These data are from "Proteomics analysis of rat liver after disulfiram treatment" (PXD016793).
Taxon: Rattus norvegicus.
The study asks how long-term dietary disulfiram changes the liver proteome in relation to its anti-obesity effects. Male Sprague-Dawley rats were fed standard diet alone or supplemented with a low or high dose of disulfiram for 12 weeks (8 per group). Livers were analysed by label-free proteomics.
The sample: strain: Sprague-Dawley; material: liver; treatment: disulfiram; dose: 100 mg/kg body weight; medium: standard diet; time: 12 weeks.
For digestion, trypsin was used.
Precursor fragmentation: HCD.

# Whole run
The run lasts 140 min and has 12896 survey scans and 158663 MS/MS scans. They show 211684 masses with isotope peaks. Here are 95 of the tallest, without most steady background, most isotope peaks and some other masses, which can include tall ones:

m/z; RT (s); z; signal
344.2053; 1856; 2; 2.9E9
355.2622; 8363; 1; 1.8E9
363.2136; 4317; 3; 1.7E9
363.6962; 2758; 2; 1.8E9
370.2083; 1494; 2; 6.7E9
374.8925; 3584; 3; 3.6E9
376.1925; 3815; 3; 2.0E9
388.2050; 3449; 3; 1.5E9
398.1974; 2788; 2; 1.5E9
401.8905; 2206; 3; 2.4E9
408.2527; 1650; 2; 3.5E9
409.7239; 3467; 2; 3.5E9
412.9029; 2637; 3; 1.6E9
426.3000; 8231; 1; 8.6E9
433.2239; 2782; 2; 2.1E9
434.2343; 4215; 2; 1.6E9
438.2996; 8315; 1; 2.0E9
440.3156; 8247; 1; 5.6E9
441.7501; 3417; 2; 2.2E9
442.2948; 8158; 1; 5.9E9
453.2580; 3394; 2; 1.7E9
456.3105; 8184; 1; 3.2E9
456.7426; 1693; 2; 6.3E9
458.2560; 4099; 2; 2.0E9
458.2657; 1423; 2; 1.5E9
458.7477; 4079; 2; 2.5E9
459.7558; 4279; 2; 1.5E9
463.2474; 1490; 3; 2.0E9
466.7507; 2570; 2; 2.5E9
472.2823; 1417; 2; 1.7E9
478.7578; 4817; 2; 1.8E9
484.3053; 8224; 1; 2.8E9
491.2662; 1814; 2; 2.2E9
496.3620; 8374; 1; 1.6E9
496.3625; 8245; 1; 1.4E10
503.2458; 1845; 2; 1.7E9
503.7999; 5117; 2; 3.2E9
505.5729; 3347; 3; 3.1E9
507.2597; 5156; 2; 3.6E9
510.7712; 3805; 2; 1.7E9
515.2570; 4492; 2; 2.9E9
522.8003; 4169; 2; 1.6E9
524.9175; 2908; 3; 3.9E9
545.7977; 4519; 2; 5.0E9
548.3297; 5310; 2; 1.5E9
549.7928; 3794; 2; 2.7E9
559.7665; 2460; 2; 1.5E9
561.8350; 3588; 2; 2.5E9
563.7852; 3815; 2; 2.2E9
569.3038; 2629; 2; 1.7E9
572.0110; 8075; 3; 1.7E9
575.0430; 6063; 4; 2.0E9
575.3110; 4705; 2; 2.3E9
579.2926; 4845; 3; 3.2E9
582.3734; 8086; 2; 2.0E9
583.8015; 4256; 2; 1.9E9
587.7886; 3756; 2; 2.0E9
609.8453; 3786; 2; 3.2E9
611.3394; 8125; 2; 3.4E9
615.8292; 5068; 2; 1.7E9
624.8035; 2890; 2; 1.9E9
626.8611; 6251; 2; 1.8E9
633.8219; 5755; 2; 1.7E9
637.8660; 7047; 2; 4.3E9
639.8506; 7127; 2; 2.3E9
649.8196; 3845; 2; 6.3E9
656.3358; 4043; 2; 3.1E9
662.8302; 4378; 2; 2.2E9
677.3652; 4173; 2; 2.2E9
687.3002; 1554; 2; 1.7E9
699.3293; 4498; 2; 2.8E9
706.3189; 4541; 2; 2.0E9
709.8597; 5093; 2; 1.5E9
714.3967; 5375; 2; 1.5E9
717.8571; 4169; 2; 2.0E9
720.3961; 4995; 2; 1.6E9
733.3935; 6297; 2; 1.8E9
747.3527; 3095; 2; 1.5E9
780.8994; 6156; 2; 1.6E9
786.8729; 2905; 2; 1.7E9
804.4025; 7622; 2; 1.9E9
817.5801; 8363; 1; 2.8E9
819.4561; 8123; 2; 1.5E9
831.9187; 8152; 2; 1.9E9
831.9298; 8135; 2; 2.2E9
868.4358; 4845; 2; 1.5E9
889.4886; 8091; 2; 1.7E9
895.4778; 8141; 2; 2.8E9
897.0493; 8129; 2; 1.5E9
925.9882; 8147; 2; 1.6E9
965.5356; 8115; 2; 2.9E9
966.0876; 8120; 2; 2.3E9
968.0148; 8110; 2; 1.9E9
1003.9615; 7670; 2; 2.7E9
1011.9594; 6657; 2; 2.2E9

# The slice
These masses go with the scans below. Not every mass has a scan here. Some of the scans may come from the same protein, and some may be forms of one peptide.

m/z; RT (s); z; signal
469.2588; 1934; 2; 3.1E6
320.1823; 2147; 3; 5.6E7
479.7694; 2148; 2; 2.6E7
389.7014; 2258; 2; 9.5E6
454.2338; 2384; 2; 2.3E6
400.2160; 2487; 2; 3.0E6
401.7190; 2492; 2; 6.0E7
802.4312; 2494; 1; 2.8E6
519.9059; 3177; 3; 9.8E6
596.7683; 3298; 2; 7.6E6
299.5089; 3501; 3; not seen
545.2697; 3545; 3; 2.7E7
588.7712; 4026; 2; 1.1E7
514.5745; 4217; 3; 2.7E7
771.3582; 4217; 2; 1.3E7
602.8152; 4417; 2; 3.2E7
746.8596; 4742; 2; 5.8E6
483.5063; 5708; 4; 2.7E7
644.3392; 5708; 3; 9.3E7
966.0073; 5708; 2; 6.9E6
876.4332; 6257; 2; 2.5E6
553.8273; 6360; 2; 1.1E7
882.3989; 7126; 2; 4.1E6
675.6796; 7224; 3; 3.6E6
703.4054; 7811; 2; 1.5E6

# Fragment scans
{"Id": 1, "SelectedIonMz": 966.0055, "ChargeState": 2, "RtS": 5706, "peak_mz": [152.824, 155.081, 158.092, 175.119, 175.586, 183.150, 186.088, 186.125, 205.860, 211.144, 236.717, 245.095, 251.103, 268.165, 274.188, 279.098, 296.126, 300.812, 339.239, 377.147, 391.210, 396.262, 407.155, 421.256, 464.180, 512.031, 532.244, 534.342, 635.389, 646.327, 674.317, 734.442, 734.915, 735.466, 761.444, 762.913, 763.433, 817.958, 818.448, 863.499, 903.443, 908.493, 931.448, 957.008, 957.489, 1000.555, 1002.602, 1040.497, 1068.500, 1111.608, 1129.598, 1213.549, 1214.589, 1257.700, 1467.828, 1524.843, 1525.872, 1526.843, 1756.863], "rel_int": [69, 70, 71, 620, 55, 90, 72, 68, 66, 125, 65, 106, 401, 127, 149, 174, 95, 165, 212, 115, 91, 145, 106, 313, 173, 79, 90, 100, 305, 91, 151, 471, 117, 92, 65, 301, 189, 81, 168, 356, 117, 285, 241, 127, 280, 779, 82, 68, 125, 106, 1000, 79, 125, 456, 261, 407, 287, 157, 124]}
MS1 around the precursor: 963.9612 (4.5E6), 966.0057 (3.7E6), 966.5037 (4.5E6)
Top candidate: DYQGPLKEHEVTIFVR
Assignment confidence: 99%
From: a variant or close relative of ATP-citrate synthase (Acly, P16638)
Annotated peaks: 155.081 = GP internal; 158.092 = y1-NH3; 175.119 = y1; 183.150 = PL-CO internal; 186.088 = QG internal; 211.144 = PL internal; 251.103 = a2; 268.165 = GPL internal; 274.188 = y2; 279.098 = b2; 339.239 = PLK internal; 396.262 = GPLK internal; 407.155 = b3; 421.256 = y3; 464.180 = b4; 534.342 = y4; 635.389 = y5; 674.317 = b6; 734.442 = y6; 817.958 = y14-H2O^2+; 818.448 = y14-NH3^2+; 863.499 = y7; 908.493 = y15^2+; 931.448 = b8; 957.008 = parent-H2O^2+; 957.489 = parent-NH3^2+; 1000.555 = y8; 1068.500 = b9; 1111.608 = y9-H2O; 1129.598 = y9; 1257.700 = y10; 1467.828 = y12; 1524.843 = y13; 1756.863 = b15

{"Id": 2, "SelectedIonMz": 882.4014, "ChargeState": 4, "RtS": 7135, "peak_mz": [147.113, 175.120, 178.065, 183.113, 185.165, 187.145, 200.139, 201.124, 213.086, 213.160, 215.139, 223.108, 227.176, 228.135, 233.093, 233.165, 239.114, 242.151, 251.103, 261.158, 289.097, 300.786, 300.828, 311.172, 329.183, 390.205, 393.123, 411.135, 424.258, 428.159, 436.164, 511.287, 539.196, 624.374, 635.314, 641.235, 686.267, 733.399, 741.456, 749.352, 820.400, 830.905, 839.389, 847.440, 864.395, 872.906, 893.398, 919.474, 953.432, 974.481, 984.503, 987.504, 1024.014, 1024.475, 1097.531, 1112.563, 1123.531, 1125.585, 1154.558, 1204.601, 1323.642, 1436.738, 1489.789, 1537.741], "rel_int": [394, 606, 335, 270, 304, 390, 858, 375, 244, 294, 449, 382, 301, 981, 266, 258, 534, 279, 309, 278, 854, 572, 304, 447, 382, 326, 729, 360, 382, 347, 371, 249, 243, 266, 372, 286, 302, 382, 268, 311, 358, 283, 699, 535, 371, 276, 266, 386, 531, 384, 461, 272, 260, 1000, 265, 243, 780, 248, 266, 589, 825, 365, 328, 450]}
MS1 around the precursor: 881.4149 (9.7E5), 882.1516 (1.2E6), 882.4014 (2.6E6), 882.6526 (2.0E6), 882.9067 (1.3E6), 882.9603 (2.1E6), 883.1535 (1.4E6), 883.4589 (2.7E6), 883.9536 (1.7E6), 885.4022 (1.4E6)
Top candidate: YSC(cam)QFIEMC(cam)LM(ox)VTADHGPAVSGAHNTIIC(cam)AR with an M+1 precursor
Assignment confidence: 80%
Alternatives: YSC(cam)QFIEM(ox)C(cam)LMVTADHGPAVSGAHNTIIC(cam)AR with an M+1 precursor (5%)
From: ATP-citrate synthase (Acly, P16638)
Annotated peaks for the leading candidate: 175.120 = y1; 223.108 = a2; 233.093 = b2-H2O; 251.103 = b2; 311.172 = NTI-H2O internal; 329.183 = NTI internal; 390.205 = FIE internal; 393.123 = b3-H2O; 411.135 = b3; 436.164 = C(cam)QF internal; 539.196 = b4; 686.267 = b5; 733.399 = y6; 847.440 = y7; 974.481 = y19^2+; 984.503 = y8; 1024.014 = y20^2+; 1097.531 = y21^2+; 1112.563 = y10

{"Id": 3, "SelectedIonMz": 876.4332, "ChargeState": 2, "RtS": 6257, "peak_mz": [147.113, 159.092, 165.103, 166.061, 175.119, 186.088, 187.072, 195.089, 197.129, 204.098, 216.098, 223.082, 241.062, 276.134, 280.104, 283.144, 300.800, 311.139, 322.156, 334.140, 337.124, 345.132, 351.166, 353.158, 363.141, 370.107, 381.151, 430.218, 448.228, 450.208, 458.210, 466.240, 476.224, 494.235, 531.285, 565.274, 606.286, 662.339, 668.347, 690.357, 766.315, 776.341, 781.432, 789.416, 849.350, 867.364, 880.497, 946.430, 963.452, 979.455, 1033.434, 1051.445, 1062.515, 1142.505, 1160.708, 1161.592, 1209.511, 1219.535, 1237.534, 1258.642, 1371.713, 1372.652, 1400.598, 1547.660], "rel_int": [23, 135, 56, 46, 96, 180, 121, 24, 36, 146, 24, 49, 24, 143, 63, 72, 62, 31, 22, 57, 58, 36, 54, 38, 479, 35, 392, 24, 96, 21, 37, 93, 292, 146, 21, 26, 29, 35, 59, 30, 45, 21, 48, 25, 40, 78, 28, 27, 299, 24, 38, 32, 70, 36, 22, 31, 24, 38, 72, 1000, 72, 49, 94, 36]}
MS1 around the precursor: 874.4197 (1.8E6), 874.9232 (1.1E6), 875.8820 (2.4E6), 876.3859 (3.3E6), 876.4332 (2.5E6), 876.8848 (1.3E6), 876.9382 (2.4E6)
Top candidate: none found

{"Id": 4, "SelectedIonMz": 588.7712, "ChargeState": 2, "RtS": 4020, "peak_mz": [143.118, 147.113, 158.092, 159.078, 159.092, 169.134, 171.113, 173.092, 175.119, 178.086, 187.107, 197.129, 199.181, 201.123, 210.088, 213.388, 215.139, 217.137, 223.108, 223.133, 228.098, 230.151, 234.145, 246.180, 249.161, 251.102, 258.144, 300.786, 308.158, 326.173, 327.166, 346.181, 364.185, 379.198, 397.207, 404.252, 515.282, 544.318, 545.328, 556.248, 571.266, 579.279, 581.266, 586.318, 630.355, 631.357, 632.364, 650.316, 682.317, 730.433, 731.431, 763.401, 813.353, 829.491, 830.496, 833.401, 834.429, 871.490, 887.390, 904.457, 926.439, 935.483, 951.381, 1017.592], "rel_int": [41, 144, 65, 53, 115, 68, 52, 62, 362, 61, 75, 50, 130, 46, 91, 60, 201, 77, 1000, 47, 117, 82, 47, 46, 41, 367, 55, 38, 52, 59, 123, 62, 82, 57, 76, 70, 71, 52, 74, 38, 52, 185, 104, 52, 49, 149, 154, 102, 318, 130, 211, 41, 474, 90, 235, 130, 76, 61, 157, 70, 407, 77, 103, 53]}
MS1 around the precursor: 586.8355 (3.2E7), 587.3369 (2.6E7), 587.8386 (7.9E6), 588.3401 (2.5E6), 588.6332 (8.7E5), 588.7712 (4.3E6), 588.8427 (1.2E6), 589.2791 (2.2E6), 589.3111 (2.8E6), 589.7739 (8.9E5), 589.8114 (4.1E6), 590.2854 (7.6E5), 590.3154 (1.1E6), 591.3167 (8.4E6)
Top candidate: SYLMTNYER
Assignment confidence: 99%
From: gamma-glutamylcyclotransferase (Ggct, D3ZPV8)
Annotated peaks: 158.092 = y1-NH3; 175.119 = y1; 223.108 = a2; 251.102 = b2; 346.181 = b3-H2O; 364.185 = b3; 581.266 = y4; 682.317 = y5; 813.353 = y6; 926.439 = y7
Apparently also in the isolation window: EITALAPSTM(ox)K [z=2] - 147.113 = y1; 579.279 = y5; 650.316 = y6; 763.401 = y7; 935.483 = y9

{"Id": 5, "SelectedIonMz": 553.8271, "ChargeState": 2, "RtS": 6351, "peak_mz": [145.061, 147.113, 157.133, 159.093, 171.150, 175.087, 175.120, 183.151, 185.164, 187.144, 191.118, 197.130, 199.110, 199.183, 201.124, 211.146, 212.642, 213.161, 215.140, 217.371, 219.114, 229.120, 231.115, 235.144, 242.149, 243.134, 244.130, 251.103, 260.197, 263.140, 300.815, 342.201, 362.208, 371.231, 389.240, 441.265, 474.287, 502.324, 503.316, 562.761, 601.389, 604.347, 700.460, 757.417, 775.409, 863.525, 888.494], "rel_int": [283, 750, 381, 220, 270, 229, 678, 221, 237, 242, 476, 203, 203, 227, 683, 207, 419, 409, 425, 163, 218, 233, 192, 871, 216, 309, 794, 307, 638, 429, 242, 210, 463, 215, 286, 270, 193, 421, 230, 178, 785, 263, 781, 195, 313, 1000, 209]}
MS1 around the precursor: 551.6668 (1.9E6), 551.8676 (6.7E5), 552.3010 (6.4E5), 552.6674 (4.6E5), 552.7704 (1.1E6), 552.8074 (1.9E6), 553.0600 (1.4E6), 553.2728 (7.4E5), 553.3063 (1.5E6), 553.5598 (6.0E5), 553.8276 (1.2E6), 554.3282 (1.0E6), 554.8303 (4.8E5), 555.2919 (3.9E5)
Top candidate: SGVYVVIEIK
Assignment confidence: 99%
From: gamma-glutamylcyclotransferase (Ggct, D3ZPV8)
Annotated peaks: 145.061 = b2; 147.113 = y1; 244.130 = b3; 260.197 = y2; 342.201 = VIE internal; 362.208 = VYV internal; 371.231 = y3-H2O; 389.240 = y3; 502.324 = y4; 601.389 = y5; 700.460 = y6; 863.525 = y7

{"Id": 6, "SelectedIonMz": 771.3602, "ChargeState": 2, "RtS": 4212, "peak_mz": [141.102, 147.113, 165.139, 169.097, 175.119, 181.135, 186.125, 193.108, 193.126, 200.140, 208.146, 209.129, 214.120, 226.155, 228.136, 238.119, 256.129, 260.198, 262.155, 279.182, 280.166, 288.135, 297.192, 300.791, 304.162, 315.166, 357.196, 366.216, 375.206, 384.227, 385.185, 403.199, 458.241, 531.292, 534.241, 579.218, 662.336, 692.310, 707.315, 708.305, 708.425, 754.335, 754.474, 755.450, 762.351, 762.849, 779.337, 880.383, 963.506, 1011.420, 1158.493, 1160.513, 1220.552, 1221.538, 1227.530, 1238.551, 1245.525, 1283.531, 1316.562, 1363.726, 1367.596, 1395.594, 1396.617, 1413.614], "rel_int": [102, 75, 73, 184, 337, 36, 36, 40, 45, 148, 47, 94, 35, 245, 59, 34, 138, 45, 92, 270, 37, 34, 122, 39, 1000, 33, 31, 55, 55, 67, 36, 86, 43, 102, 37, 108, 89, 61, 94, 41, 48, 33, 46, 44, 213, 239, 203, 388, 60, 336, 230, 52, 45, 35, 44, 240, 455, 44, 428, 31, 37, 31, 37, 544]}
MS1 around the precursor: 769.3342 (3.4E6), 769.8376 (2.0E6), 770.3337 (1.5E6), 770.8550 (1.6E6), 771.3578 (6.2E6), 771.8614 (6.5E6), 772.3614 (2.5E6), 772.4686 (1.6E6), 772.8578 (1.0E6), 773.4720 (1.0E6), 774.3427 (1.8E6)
Top candidate: KPASFMTSIC(cam)DER
Assignment confidence: 99%
From: ATP-citrate synthase (Acly, P16638)
Annotated peaks: 141.102 = PA-CO internal; 169.097 = PA internal; 175.119 = y1; 208.146 = b2-H2O; 209.129 = b2-NH3; 226.155 = b2; 238.119 = PAS-H2O internal; 256.129 = PAS internal; 279.182 = b3-H2O; 280.166 = b3-NH3; 297.192 = b3; 304.162 = y2; 366.216 = b4-H2O; 384.227 = b4; 403.199 = PASF internal; 531.292 = b5; 534.241 = PASFM internal; 579.218 = y4; 662.336 = b6; 692.310 = y5; 707.315 = y12^2+; 762.351 = parent-H2O^2+; 762.849 = parent-NH3^2+; 779.337 = y6; 880.383 = y7; 963.506 = b9; 1011.420 = y8; 1158.493 = y9; 1220.552 = b11-H2O; 1221.538 = b11-NH3; 1238.551 = b11; 1245.525 = y10; 1316.562 = y11; 1367.596 = b12; 1395.594 = y12-H2O; 1413.614 = y12

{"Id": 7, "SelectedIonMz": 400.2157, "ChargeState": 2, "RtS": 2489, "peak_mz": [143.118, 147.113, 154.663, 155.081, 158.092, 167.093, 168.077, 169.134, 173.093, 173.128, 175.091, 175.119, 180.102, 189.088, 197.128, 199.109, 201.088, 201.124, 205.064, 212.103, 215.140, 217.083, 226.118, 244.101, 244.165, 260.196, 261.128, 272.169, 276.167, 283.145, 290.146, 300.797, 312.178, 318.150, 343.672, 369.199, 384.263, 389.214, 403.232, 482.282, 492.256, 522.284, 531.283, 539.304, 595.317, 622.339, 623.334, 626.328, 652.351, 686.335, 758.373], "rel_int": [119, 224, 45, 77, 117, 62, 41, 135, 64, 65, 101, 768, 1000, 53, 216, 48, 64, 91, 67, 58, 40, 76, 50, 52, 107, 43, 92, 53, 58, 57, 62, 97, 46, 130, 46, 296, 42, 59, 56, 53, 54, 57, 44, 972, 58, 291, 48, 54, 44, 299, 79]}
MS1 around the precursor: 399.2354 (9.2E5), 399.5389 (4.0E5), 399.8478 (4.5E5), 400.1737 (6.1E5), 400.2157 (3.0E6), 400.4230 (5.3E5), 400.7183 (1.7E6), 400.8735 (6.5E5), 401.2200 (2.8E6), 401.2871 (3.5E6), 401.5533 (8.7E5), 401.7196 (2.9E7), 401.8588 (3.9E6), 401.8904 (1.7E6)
Top candidate: IM(ox)GIGHR
Assignment confidence: 99%
From: ATP-citrate synthase (Acly, P16638)
Annotated peaks: 158.092 = y1-NH3; 175.119 = y1; 197.128 = b2-CH4SO; 205.064 = M(ox)G internal; 261.128 = b2; 312.178 = y2; 318.150 = b3; 343.672 = y6^2+; 369.199 = y3; 482.282 = y4; 522.284 = y5-NH3; 539.304 = y5; 622.339 = y6-CH4SO; 686.335 = y6

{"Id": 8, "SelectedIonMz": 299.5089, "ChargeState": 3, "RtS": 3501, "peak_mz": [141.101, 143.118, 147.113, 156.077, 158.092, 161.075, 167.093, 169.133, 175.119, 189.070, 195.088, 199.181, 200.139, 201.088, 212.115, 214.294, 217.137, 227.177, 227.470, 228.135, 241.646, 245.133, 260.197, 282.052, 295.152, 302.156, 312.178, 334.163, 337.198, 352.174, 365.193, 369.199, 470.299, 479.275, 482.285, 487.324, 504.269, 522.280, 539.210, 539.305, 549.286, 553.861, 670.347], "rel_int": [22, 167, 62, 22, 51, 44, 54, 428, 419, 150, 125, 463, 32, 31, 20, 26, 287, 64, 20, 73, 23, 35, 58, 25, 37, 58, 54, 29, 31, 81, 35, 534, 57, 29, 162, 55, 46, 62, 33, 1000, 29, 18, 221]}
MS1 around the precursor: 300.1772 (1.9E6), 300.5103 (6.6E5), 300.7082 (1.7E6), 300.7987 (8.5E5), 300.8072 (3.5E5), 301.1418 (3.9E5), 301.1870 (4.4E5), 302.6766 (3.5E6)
Compared with scan 7, the neutral mass is about 97.09 Da heavier. Recurring here: that scan's y1, y2, y3, y4 and y5.
Top candidate: LIMGIGHR
Assignment confidence: 99%
From: ATP-citrate synthase (Acly, P16638)
Annotated peaks: 158.092 = y1-NH3; 161.075 = MG-CO internal; 167.093 = GH-CO internal; 175.119 = y1; 189.070 = MG internal; 195.088 = GH internal; 199.181 = a2; 217.137 = IM-CO internal; 227.177 = b2; 228.135 = GIG internal; 241.646 = y4^2+; 245.133 = IM internal; 295.152 = y2-NH3; 302.156 = IMG internal; 312.178 = y2; 352.174 = y3-NH3; 365.193 = GIGH internal; 369.199 = y3; 482.285 = y4; 522.280 = y5-NH3; 539.305 = y5; 670.347 = y6

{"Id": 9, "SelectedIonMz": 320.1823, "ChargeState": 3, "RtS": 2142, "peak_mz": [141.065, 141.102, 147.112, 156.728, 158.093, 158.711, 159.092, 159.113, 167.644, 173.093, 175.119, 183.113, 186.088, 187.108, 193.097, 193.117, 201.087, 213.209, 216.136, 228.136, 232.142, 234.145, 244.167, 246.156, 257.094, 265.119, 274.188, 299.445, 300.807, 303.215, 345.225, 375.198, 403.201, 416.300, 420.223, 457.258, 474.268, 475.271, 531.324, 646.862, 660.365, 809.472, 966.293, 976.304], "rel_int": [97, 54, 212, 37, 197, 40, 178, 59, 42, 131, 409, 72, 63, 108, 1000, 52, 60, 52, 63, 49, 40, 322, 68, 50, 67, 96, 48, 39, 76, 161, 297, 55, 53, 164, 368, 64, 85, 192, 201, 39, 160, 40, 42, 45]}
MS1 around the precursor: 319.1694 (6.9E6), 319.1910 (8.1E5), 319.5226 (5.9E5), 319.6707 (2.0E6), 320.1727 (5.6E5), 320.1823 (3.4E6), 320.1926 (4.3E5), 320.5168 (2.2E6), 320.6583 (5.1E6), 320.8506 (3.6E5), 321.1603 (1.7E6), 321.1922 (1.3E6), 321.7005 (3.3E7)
Top candidate: LNAEDIKR
Assignment confidence: 99%
From: ATP-citrate synthase (Acly, P16638)
Annotated peaks: 158.093 = y1-NH3; 175.119 = y1; 228.136 = b2; 303.215 = y2; 416.300 = y3; 531.324 = y4; 660.365 = y5

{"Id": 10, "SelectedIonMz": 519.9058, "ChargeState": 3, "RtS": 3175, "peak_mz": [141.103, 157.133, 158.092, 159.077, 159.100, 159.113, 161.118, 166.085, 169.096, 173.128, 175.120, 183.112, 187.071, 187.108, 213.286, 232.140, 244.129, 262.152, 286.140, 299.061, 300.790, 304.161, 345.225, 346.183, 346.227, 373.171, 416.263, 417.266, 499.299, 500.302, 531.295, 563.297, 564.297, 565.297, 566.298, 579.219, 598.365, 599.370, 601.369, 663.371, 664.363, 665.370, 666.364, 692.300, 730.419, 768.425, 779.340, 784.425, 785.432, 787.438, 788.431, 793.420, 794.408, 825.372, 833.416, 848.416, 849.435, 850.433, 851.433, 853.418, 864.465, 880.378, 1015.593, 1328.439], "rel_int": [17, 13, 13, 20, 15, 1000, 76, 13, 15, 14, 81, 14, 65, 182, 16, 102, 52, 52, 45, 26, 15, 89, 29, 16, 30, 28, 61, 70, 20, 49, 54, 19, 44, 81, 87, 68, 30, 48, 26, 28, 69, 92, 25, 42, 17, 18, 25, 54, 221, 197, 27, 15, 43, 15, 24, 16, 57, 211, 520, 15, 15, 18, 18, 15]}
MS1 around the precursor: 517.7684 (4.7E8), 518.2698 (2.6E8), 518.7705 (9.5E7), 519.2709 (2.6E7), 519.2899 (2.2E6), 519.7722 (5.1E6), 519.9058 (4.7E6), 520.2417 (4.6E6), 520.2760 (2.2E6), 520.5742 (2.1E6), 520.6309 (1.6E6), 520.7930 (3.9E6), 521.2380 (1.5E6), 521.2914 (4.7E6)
Against scan 6, this peptide measures about 15.99 Da heavier. Shared peaks include that scan's b5, y1, y2, y4, y5, y6 and y7.
Top candidate: KPASFM(ox)TSIC(cam)DER
Assignment confidence: 90%
From: ATP-citrate synthase (Acly, P16638)
Annotated peaks: 158.092 = y1-NH3; 175.120 = y1; 304.161 = y2; 531.295 = b5; 579.219 = y4; 692.300 = y5; 779.340 = y6; 880.378 = y7

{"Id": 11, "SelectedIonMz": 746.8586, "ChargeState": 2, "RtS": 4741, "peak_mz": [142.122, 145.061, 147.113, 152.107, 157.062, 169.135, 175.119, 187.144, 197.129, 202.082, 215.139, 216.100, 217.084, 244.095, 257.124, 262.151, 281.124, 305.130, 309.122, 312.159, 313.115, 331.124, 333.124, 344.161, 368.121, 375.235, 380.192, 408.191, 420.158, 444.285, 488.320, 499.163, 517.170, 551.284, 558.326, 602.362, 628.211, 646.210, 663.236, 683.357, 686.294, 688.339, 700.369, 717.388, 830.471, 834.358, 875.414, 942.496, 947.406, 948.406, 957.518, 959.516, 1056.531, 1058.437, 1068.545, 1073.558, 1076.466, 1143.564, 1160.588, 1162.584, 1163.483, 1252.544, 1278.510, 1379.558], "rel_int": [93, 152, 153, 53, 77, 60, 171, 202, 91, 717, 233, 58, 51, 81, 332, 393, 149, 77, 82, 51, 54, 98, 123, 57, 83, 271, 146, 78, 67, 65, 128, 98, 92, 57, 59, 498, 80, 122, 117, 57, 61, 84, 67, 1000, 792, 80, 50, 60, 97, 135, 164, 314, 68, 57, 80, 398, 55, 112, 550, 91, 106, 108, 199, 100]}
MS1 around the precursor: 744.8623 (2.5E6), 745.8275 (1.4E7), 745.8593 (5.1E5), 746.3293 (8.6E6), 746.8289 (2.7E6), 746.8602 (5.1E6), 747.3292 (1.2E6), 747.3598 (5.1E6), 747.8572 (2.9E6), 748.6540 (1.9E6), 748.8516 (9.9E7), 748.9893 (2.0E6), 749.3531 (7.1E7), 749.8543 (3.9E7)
Top candidate: SGGMSNELN(deam)NIISR
Assignment confidence: 95%
From: ATP-citrate synthase (Acly, P16638)
Annotated peaks: 145.061 = b2; 175.119 = y1; 202.082 = b3; 216.100 = NE-CO internal; 244.095 = NE internal; 262.151 = y2; 313.115 = SNE-H2O internal; 331.124 = SNE internal; 333.124 = b4; 375.235 = y3; 420.158 = b5; 488.320 = y4; 517.170 = b6-NH3; 602.362 = y5; 646.210 = b7-NH3; 663.236 = b7; 700.369 = y6-NH3; 717.388 = y6; 830.471 = y7; 942.496 = y8-NH3; 959.516 = y8; 1056.531 = y9-NH3; 1073.558 = y9; 1143.564 = y10-NH3; 1160.588 = y10

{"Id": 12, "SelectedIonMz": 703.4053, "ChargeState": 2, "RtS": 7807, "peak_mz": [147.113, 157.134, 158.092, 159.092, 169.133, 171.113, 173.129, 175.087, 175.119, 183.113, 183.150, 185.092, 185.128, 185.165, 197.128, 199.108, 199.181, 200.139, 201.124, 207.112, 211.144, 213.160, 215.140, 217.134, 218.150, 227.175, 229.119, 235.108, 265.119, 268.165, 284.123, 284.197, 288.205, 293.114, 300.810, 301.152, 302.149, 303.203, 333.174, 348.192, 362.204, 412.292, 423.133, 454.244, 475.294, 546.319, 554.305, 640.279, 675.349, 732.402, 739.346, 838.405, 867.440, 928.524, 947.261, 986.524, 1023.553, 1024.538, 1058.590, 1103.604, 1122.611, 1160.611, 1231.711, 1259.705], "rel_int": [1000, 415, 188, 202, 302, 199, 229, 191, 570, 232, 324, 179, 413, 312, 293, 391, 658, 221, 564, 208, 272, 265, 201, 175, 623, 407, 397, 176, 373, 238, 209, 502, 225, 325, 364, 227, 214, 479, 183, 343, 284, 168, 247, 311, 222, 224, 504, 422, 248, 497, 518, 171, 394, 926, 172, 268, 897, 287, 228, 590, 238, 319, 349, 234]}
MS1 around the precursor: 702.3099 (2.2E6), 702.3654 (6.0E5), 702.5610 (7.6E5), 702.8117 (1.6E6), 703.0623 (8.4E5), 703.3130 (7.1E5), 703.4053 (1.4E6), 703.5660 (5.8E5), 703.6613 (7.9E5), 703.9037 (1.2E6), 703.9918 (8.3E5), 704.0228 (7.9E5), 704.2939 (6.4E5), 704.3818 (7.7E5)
Top candidate: LGLVGVNLSLDGVK and a sodium ion in place of a proton (+21.982 Da), position not fixed by the fragments
Assignment confidence: 90%
From: ATP-citrate synthase (Acly, P16638)
Annotated peaks: 147.113 = y1; 171.113 = b2; 284.197 = b3; 303.203 = y3; 1023.553 = y10; 1103.604 = b11; 1122.611 = y11; 1160.611 = b12; 1259.705 = b13

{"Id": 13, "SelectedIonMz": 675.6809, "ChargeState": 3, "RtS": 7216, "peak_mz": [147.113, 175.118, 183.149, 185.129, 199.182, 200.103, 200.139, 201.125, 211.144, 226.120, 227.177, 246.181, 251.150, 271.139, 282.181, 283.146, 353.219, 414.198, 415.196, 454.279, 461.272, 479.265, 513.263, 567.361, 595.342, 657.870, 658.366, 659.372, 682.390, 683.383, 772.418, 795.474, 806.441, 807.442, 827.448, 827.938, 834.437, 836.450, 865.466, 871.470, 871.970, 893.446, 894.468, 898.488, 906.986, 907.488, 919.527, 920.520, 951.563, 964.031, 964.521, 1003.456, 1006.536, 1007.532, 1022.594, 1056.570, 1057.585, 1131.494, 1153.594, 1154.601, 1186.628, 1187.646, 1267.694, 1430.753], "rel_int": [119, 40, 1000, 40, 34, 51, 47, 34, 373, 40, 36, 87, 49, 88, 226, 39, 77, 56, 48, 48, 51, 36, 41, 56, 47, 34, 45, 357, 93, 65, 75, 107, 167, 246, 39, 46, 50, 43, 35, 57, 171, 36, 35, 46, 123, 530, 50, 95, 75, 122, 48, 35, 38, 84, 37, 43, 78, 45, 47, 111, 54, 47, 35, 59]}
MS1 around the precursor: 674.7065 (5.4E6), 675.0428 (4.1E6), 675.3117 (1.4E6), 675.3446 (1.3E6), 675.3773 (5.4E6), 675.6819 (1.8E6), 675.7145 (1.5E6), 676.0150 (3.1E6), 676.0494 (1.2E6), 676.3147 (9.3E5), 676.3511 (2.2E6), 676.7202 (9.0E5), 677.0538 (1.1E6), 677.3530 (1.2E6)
Top candidate: DKWDDLTEAGVIDIHLGK
Assignment confidence: 90%
From: Podocalyxin (Podxl, Q9WTQ2)
Annotated peaks: 147.113 = y1; 226.120 = b2-H2O; 454.279 = y4; 567.361 = y5; 682.390 = y6; 683.383 = y13^2+; 795.474 = y7; 951.563 = y9; 1022.594 = y10; 1131.494 = b10

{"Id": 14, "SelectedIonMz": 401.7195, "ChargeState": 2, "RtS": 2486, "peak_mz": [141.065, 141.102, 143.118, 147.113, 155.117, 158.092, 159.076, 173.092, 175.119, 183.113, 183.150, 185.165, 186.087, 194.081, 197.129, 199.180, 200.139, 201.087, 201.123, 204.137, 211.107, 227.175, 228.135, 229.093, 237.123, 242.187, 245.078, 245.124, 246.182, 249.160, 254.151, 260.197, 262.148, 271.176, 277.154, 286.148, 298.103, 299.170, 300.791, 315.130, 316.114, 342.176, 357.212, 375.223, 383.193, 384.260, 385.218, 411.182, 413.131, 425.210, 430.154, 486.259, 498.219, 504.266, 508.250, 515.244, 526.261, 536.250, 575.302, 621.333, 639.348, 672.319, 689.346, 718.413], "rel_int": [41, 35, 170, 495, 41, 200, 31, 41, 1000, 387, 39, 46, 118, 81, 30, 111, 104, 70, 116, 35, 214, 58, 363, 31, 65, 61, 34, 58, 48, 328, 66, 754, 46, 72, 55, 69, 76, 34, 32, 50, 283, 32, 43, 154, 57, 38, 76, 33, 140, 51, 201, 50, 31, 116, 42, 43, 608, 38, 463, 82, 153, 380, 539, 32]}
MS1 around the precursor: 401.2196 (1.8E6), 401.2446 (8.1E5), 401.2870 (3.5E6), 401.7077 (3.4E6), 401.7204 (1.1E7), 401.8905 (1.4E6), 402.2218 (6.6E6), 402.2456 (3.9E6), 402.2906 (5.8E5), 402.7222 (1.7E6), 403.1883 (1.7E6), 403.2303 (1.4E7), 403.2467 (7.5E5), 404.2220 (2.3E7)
Relative to scan 9, this peptide measures about 156.10 Da lighter. The peaks in common include that scan's b2. Shifted by that mass: scan 9's y2 to 147.113 (y1 here), y3 to 260.197 (y2 here), y4 to 375.223 (y3 here), y5 to 504.266 (y4 here).
Top candidate: LNAEDIK
Assignment confidence: 99%
From: ATP-citrate synthase (Acly, P16638)
Annotated peaks: 147.113 = y1; 158.092 = NA-CO internal; 173.092 = AE-CO internal; 186.087 = NA internal; 200.139 = a2; 201.087 = AE internal; 211.107 = b2-NH3; 228.135 = b2; 242.187 = y2-H2O; 245.078 = ED internal; 260.197 = y2; 271.176 = a3; 298.103 = AED-H2O internal; 299.170 = b3; 315.130 = NAE internal; 316.114 = AED internal; 357.212 = y3-H2O; 375.223 = y3; 411.182 = b4-NH3; 430.154 = NAED internal; 486.259 = y4-H2O; 504.266 = y4; 575.302 = y5; 672.319 = y6-NH3; 689.346 = y6

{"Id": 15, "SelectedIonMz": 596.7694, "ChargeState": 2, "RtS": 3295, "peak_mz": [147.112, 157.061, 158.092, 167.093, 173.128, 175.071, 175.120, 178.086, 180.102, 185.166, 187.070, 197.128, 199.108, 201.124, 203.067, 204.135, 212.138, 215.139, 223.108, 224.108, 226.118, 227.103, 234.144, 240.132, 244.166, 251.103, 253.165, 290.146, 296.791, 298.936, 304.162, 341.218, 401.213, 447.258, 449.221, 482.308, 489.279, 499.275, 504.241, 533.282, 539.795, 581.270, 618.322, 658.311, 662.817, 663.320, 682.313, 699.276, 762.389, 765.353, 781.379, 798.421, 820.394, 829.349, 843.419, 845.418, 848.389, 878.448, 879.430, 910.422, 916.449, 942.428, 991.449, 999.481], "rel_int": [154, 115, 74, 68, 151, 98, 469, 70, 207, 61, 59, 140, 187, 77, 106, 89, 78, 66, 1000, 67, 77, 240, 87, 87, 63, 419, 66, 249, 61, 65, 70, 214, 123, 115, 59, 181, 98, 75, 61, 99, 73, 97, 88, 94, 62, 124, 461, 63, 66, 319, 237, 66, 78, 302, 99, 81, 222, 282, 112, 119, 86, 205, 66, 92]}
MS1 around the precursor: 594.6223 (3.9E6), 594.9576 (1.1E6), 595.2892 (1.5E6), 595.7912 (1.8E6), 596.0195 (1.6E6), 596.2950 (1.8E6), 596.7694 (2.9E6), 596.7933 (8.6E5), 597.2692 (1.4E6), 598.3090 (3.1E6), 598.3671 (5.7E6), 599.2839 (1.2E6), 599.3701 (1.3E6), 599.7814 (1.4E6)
Relative to scan 4, this peptide measures about 16.00 Da heavier. The peaks in common include that scan's b2, y1, y4 and y5. Moved by the same mass: scan 4's y6 to 829.349, y7 to 942.428.
Top candidate: SYLM(ox)TNYER
Assignment confidence: 99%
From: gamma-glutamylcyclotransferase (Ggct, D3ZPV8)
Annotated peaks: 158.092 = y1-NH3; 175.120 = y1; 223.108 = a2; 251.103 = b2; 304.162 = y2; 449.221 = y3-H2O; 581.270 = y4; 682.313 = y5; 765.353 = y6-CH4SO; 829.349 = y6; 942.428 = y7

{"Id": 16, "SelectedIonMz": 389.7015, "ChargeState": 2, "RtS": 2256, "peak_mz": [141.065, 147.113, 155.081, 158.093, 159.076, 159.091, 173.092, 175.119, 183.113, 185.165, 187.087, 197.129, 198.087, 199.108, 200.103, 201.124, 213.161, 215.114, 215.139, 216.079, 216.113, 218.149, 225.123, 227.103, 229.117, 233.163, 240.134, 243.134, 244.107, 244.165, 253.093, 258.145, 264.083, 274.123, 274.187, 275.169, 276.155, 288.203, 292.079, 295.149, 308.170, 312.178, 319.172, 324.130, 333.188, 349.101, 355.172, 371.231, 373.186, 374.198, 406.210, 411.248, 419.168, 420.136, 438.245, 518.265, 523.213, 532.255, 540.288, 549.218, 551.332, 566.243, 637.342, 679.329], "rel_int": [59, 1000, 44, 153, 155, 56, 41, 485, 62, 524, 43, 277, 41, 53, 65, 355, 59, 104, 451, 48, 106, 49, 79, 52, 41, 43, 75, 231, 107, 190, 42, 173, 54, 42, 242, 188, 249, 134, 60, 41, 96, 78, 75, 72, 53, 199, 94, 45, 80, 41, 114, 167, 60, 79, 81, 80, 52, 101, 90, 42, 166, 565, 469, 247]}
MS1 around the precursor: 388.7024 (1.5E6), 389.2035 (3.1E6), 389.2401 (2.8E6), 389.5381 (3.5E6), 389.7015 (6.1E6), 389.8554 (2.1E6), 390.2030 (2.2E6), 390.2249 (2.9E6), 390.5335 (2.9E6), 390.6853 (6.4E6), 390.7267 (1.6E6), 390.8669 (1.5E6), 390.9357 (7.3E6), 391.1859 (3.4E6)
Top candidate: VIC(cam)MGAK
Assignment confidence: 99%
From: gamma-glutamylcyclotransferase (Ggct, D3ZPV8)
Annotated peaks: 147.113 = y1; 185.165 = a2; 201.124 = y2-NH3; 213.161 = b2; 218.149 = y2; 258.145 = y3-NH3; 275.169 = y3; 349.101 = C(cam)MG internal; 373.186 = b3; 406.210 = y4; 420.136 = C(cam)MGA internal; 549.218 = y5-NH3; 566.243 = y5; 679.329 = y6

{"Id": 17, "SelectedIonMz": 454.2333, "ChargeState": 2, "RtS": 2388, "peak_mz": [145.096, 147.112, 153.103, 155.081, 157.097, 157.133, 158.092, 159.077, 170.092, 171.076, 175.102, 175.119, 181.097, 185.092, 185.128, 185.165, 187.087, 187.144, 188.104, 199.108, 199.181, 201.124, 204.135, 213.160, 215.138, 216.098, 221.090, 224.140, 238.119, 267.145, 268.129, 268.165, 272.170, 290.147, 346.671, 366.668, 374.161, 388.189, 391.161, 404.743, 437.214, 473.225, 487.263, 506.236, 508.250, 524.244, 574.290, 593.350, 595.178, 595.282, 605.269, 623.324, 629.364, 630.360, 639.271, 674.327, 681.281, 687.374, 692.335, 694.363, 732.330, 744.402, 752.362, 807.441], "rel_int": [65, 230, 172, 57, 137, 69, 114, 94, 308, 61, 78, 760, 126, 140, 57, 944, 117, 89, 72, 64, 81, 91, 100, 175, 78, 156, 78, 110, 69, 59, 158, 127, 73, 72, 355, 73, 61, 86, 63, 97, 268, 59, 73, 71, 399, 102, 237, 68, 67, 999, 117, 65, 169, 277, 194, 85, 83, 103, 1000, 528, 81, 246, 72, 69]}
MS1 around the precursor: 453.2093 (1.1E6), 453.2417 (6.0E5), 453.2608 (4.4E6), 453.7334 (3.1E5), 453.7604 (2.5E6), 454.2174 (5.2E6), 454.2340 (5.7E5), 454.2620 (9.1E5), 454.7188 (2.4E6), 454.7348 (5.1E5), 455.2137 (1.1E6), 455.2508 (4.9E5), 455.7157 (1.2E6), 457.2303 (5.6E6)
Top candidate: YGLSSQPR
Assignment confidence: 90%
From: Elongator complex protein 3 (Elp3, D4ACM1)
Annotated peaks: 158.092 = y1-NH3; 175.119 = y1; 221.090 = b2; 272.170 = y2; 487.263 = y4; 508.250 = b5; 574.290 = y5; 687.374 = y6; 744.402 = y7
Apparently also in the isolation window: GGTPSAFDR [z=2] - 216.098 = b3; 290.147 = y2; 437.214 = y3; 595.282 = y5; 692.335 = y6

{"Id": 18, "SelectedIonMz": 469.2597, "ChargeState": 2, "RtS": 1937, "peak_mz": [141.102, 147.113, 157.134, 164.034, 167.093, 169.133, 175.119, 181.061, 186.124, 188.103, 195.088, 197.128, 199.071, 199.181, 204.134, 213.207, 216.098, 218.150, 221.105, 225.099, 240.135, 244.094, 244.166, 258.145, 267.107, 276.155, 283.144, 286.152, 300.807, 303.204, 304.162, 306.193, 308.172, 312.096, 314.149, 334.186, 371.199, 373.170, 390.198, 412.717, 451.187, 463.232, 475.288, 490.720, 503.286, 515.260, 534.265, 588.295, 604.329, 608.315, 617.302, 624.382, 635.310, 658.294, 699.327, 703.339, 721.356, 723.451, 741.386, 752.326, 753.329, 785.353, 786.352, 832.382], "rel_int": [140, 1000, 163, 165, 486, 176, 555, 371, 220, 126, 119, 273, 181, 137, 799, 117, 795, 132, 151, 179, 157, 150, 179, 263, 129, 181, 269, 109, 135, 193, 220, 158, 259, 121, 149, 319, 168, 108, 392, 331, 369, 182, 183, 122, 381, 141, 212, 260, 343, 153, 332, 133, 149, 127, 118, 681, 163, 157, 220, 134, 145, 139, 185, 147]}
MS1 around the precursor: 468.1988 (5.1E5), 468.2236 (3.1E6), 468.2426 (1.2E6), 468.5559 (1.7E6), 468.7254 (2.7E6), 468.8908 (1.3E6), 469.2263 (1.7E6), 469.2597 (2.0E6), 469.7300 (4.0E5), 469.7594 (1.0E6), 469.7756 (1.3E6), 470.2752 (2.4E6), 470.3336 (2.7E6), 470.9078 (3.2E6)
Top candidate: (+26)-LGHEATVGK
Assignment confidence: 70%
From: ATP-citrate synthase (Acly, P16638), if the peptide is right
Annotated peaks: 147.113 = y1; 169.133 = a2; 186.124 = y2-H2O; 197.128 = b2; 204.134 = y2; 240.135 = TVG-H2O internal; 258.145 = TVG internal; 303.204 = y3; 306.193 = a3; 334.186 = b3; 371.199 = y7^2+; 463.232 = b4; 475.288 = y5; 534.265 = b5; 604.329 = y6; 617.302 = b6-H2O; 635.310 = b6; 741.386 = y7

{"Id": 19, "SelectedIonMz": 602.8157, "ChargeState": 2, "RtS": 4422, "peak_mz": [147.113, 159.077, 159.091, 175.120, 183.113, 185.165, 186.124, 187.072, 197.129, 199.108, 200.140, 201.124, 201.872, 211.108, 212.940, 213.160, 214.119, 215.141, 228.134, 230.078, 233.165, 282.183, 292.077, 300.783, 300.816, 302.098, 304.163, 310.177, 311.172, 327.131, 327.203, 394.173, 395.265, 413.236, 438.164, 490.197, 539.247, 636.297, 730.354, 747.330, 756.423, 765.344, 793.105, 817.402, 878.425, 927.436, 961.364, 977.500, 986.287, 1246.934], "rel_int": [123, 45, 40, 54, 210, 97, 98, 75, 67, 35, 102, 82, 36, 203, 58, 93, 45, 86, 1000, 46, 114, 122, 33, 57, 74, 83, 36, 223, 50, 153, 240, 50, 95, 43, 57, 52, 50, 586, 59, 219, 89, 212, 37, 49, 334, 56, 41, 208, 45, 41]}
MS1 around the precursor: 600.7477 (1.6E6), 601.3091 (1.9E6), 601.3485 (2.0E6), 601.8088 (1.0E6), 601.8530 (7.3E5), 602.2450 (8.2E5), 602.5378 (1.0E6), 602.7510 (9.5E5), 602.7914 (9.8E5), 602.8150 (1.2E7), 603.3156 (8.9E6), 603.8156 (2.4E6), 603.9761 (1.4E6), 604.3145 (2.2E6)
Top candidate: LNVIEPNDYK
Assignment confidence: 99%
From: gamma-glutamylcyclotransferase (Ggct, D3ZPV8)
Annotated peaks: 147.113 = y1; 185.165 = VI-CO internal; 186.124 = NV-CO internal; 200.140 = a2; 211.108 = b2-NH3; 213.160 = VI internal; 214.119 = NV internal; 228.134 = b2; 230.078 = ND internal; 310.177 = y2; 327.131 = PND internal; 327.203 = b3; 490.197 = PNDY internal; 539.247 = y4; 636.297 = y5; 747.330 = y6-H2O; 765.344 = y6; 878.425 = y7; 977.500 = y8

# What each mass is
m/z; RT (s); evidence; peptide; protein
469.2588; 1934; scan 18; (+26)-LGHEATVGK (uncertain); Acly, if the peptide is right
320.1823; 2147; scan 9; LNAEDIKR; Acly
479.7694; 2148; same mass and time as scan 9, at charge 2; LNAEDIKR; Acly
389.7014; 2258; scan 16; VIC(cam)MGAK; Ggct
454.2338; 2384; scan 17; YGLSSQPR; Elp3
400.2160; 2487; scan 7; IM(ox)GIGHR; Acly
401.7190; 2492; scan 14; LNAEDIK; Acly
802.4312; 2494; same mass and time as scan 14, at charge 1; LNAEDIK; Acly
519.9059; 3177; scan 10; KPASFM(ox)TSIC(cam)DER; Acly
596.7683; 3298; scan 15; SYLM(ox)TNYER; Ggct
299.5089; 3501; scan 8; LIMGIGHR; Acly
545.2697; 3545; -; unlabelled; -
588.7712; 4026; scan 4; SYLMTNYER; Ggct
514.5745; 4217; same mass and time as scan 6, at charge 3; KPASFMTSIC(cam)DER; Acly
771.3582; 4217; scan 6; KPASFMTSIC(cam)DER; Acly
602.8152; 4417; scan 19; LNVIEPNDYK; Ggct
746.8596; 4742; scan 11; SGGMSNELN(deam)NIISR; Acly
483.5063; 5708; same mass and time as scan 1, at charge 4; DYQGPLKEHEVTIFVR; a variant or close relative of Acly
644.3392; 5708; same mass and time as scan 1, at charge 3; DYQGPLKEHEVTIFVR; a variant or close relative of Acly
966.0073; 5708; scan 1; DYQGPLKEHEVTIFVR; a variant or close relative of Acly
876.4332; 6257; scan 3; unlabelled; -
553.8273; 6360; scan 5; SGVYVVIEIK; Ggct
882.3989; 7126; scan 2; YSC(cam)QFIEMC(cam)LM(ox)VTADHGPAVSGAHNTIIC(cam)AR with an M+1 precursor (site uncertain); Acly
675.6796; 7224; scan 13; DKWDDLTEAGVIDIHLGK; Podxl
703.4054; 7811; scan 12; LGLVGVNLSLDGVK + a sodium ion in place of a proton (+21.982 Da) (site open); Acly

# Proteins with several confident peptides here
- Scans 1, 2, 6, 7, 8, 9, 10, 11, 12 and 14: 9 peptides of ATP-citrate synthase (Acly, P16638) or of its close relatives. Scan 18 may belong here too.
- Scans 4, 5, 15, 16 and 19: 4 peptides of gamma-glutamylcyclotransferase (Ggct, D3ZPV8). These scans cover residues 112-121, 134-142, 152-158 and 170-179 of its 198 residues.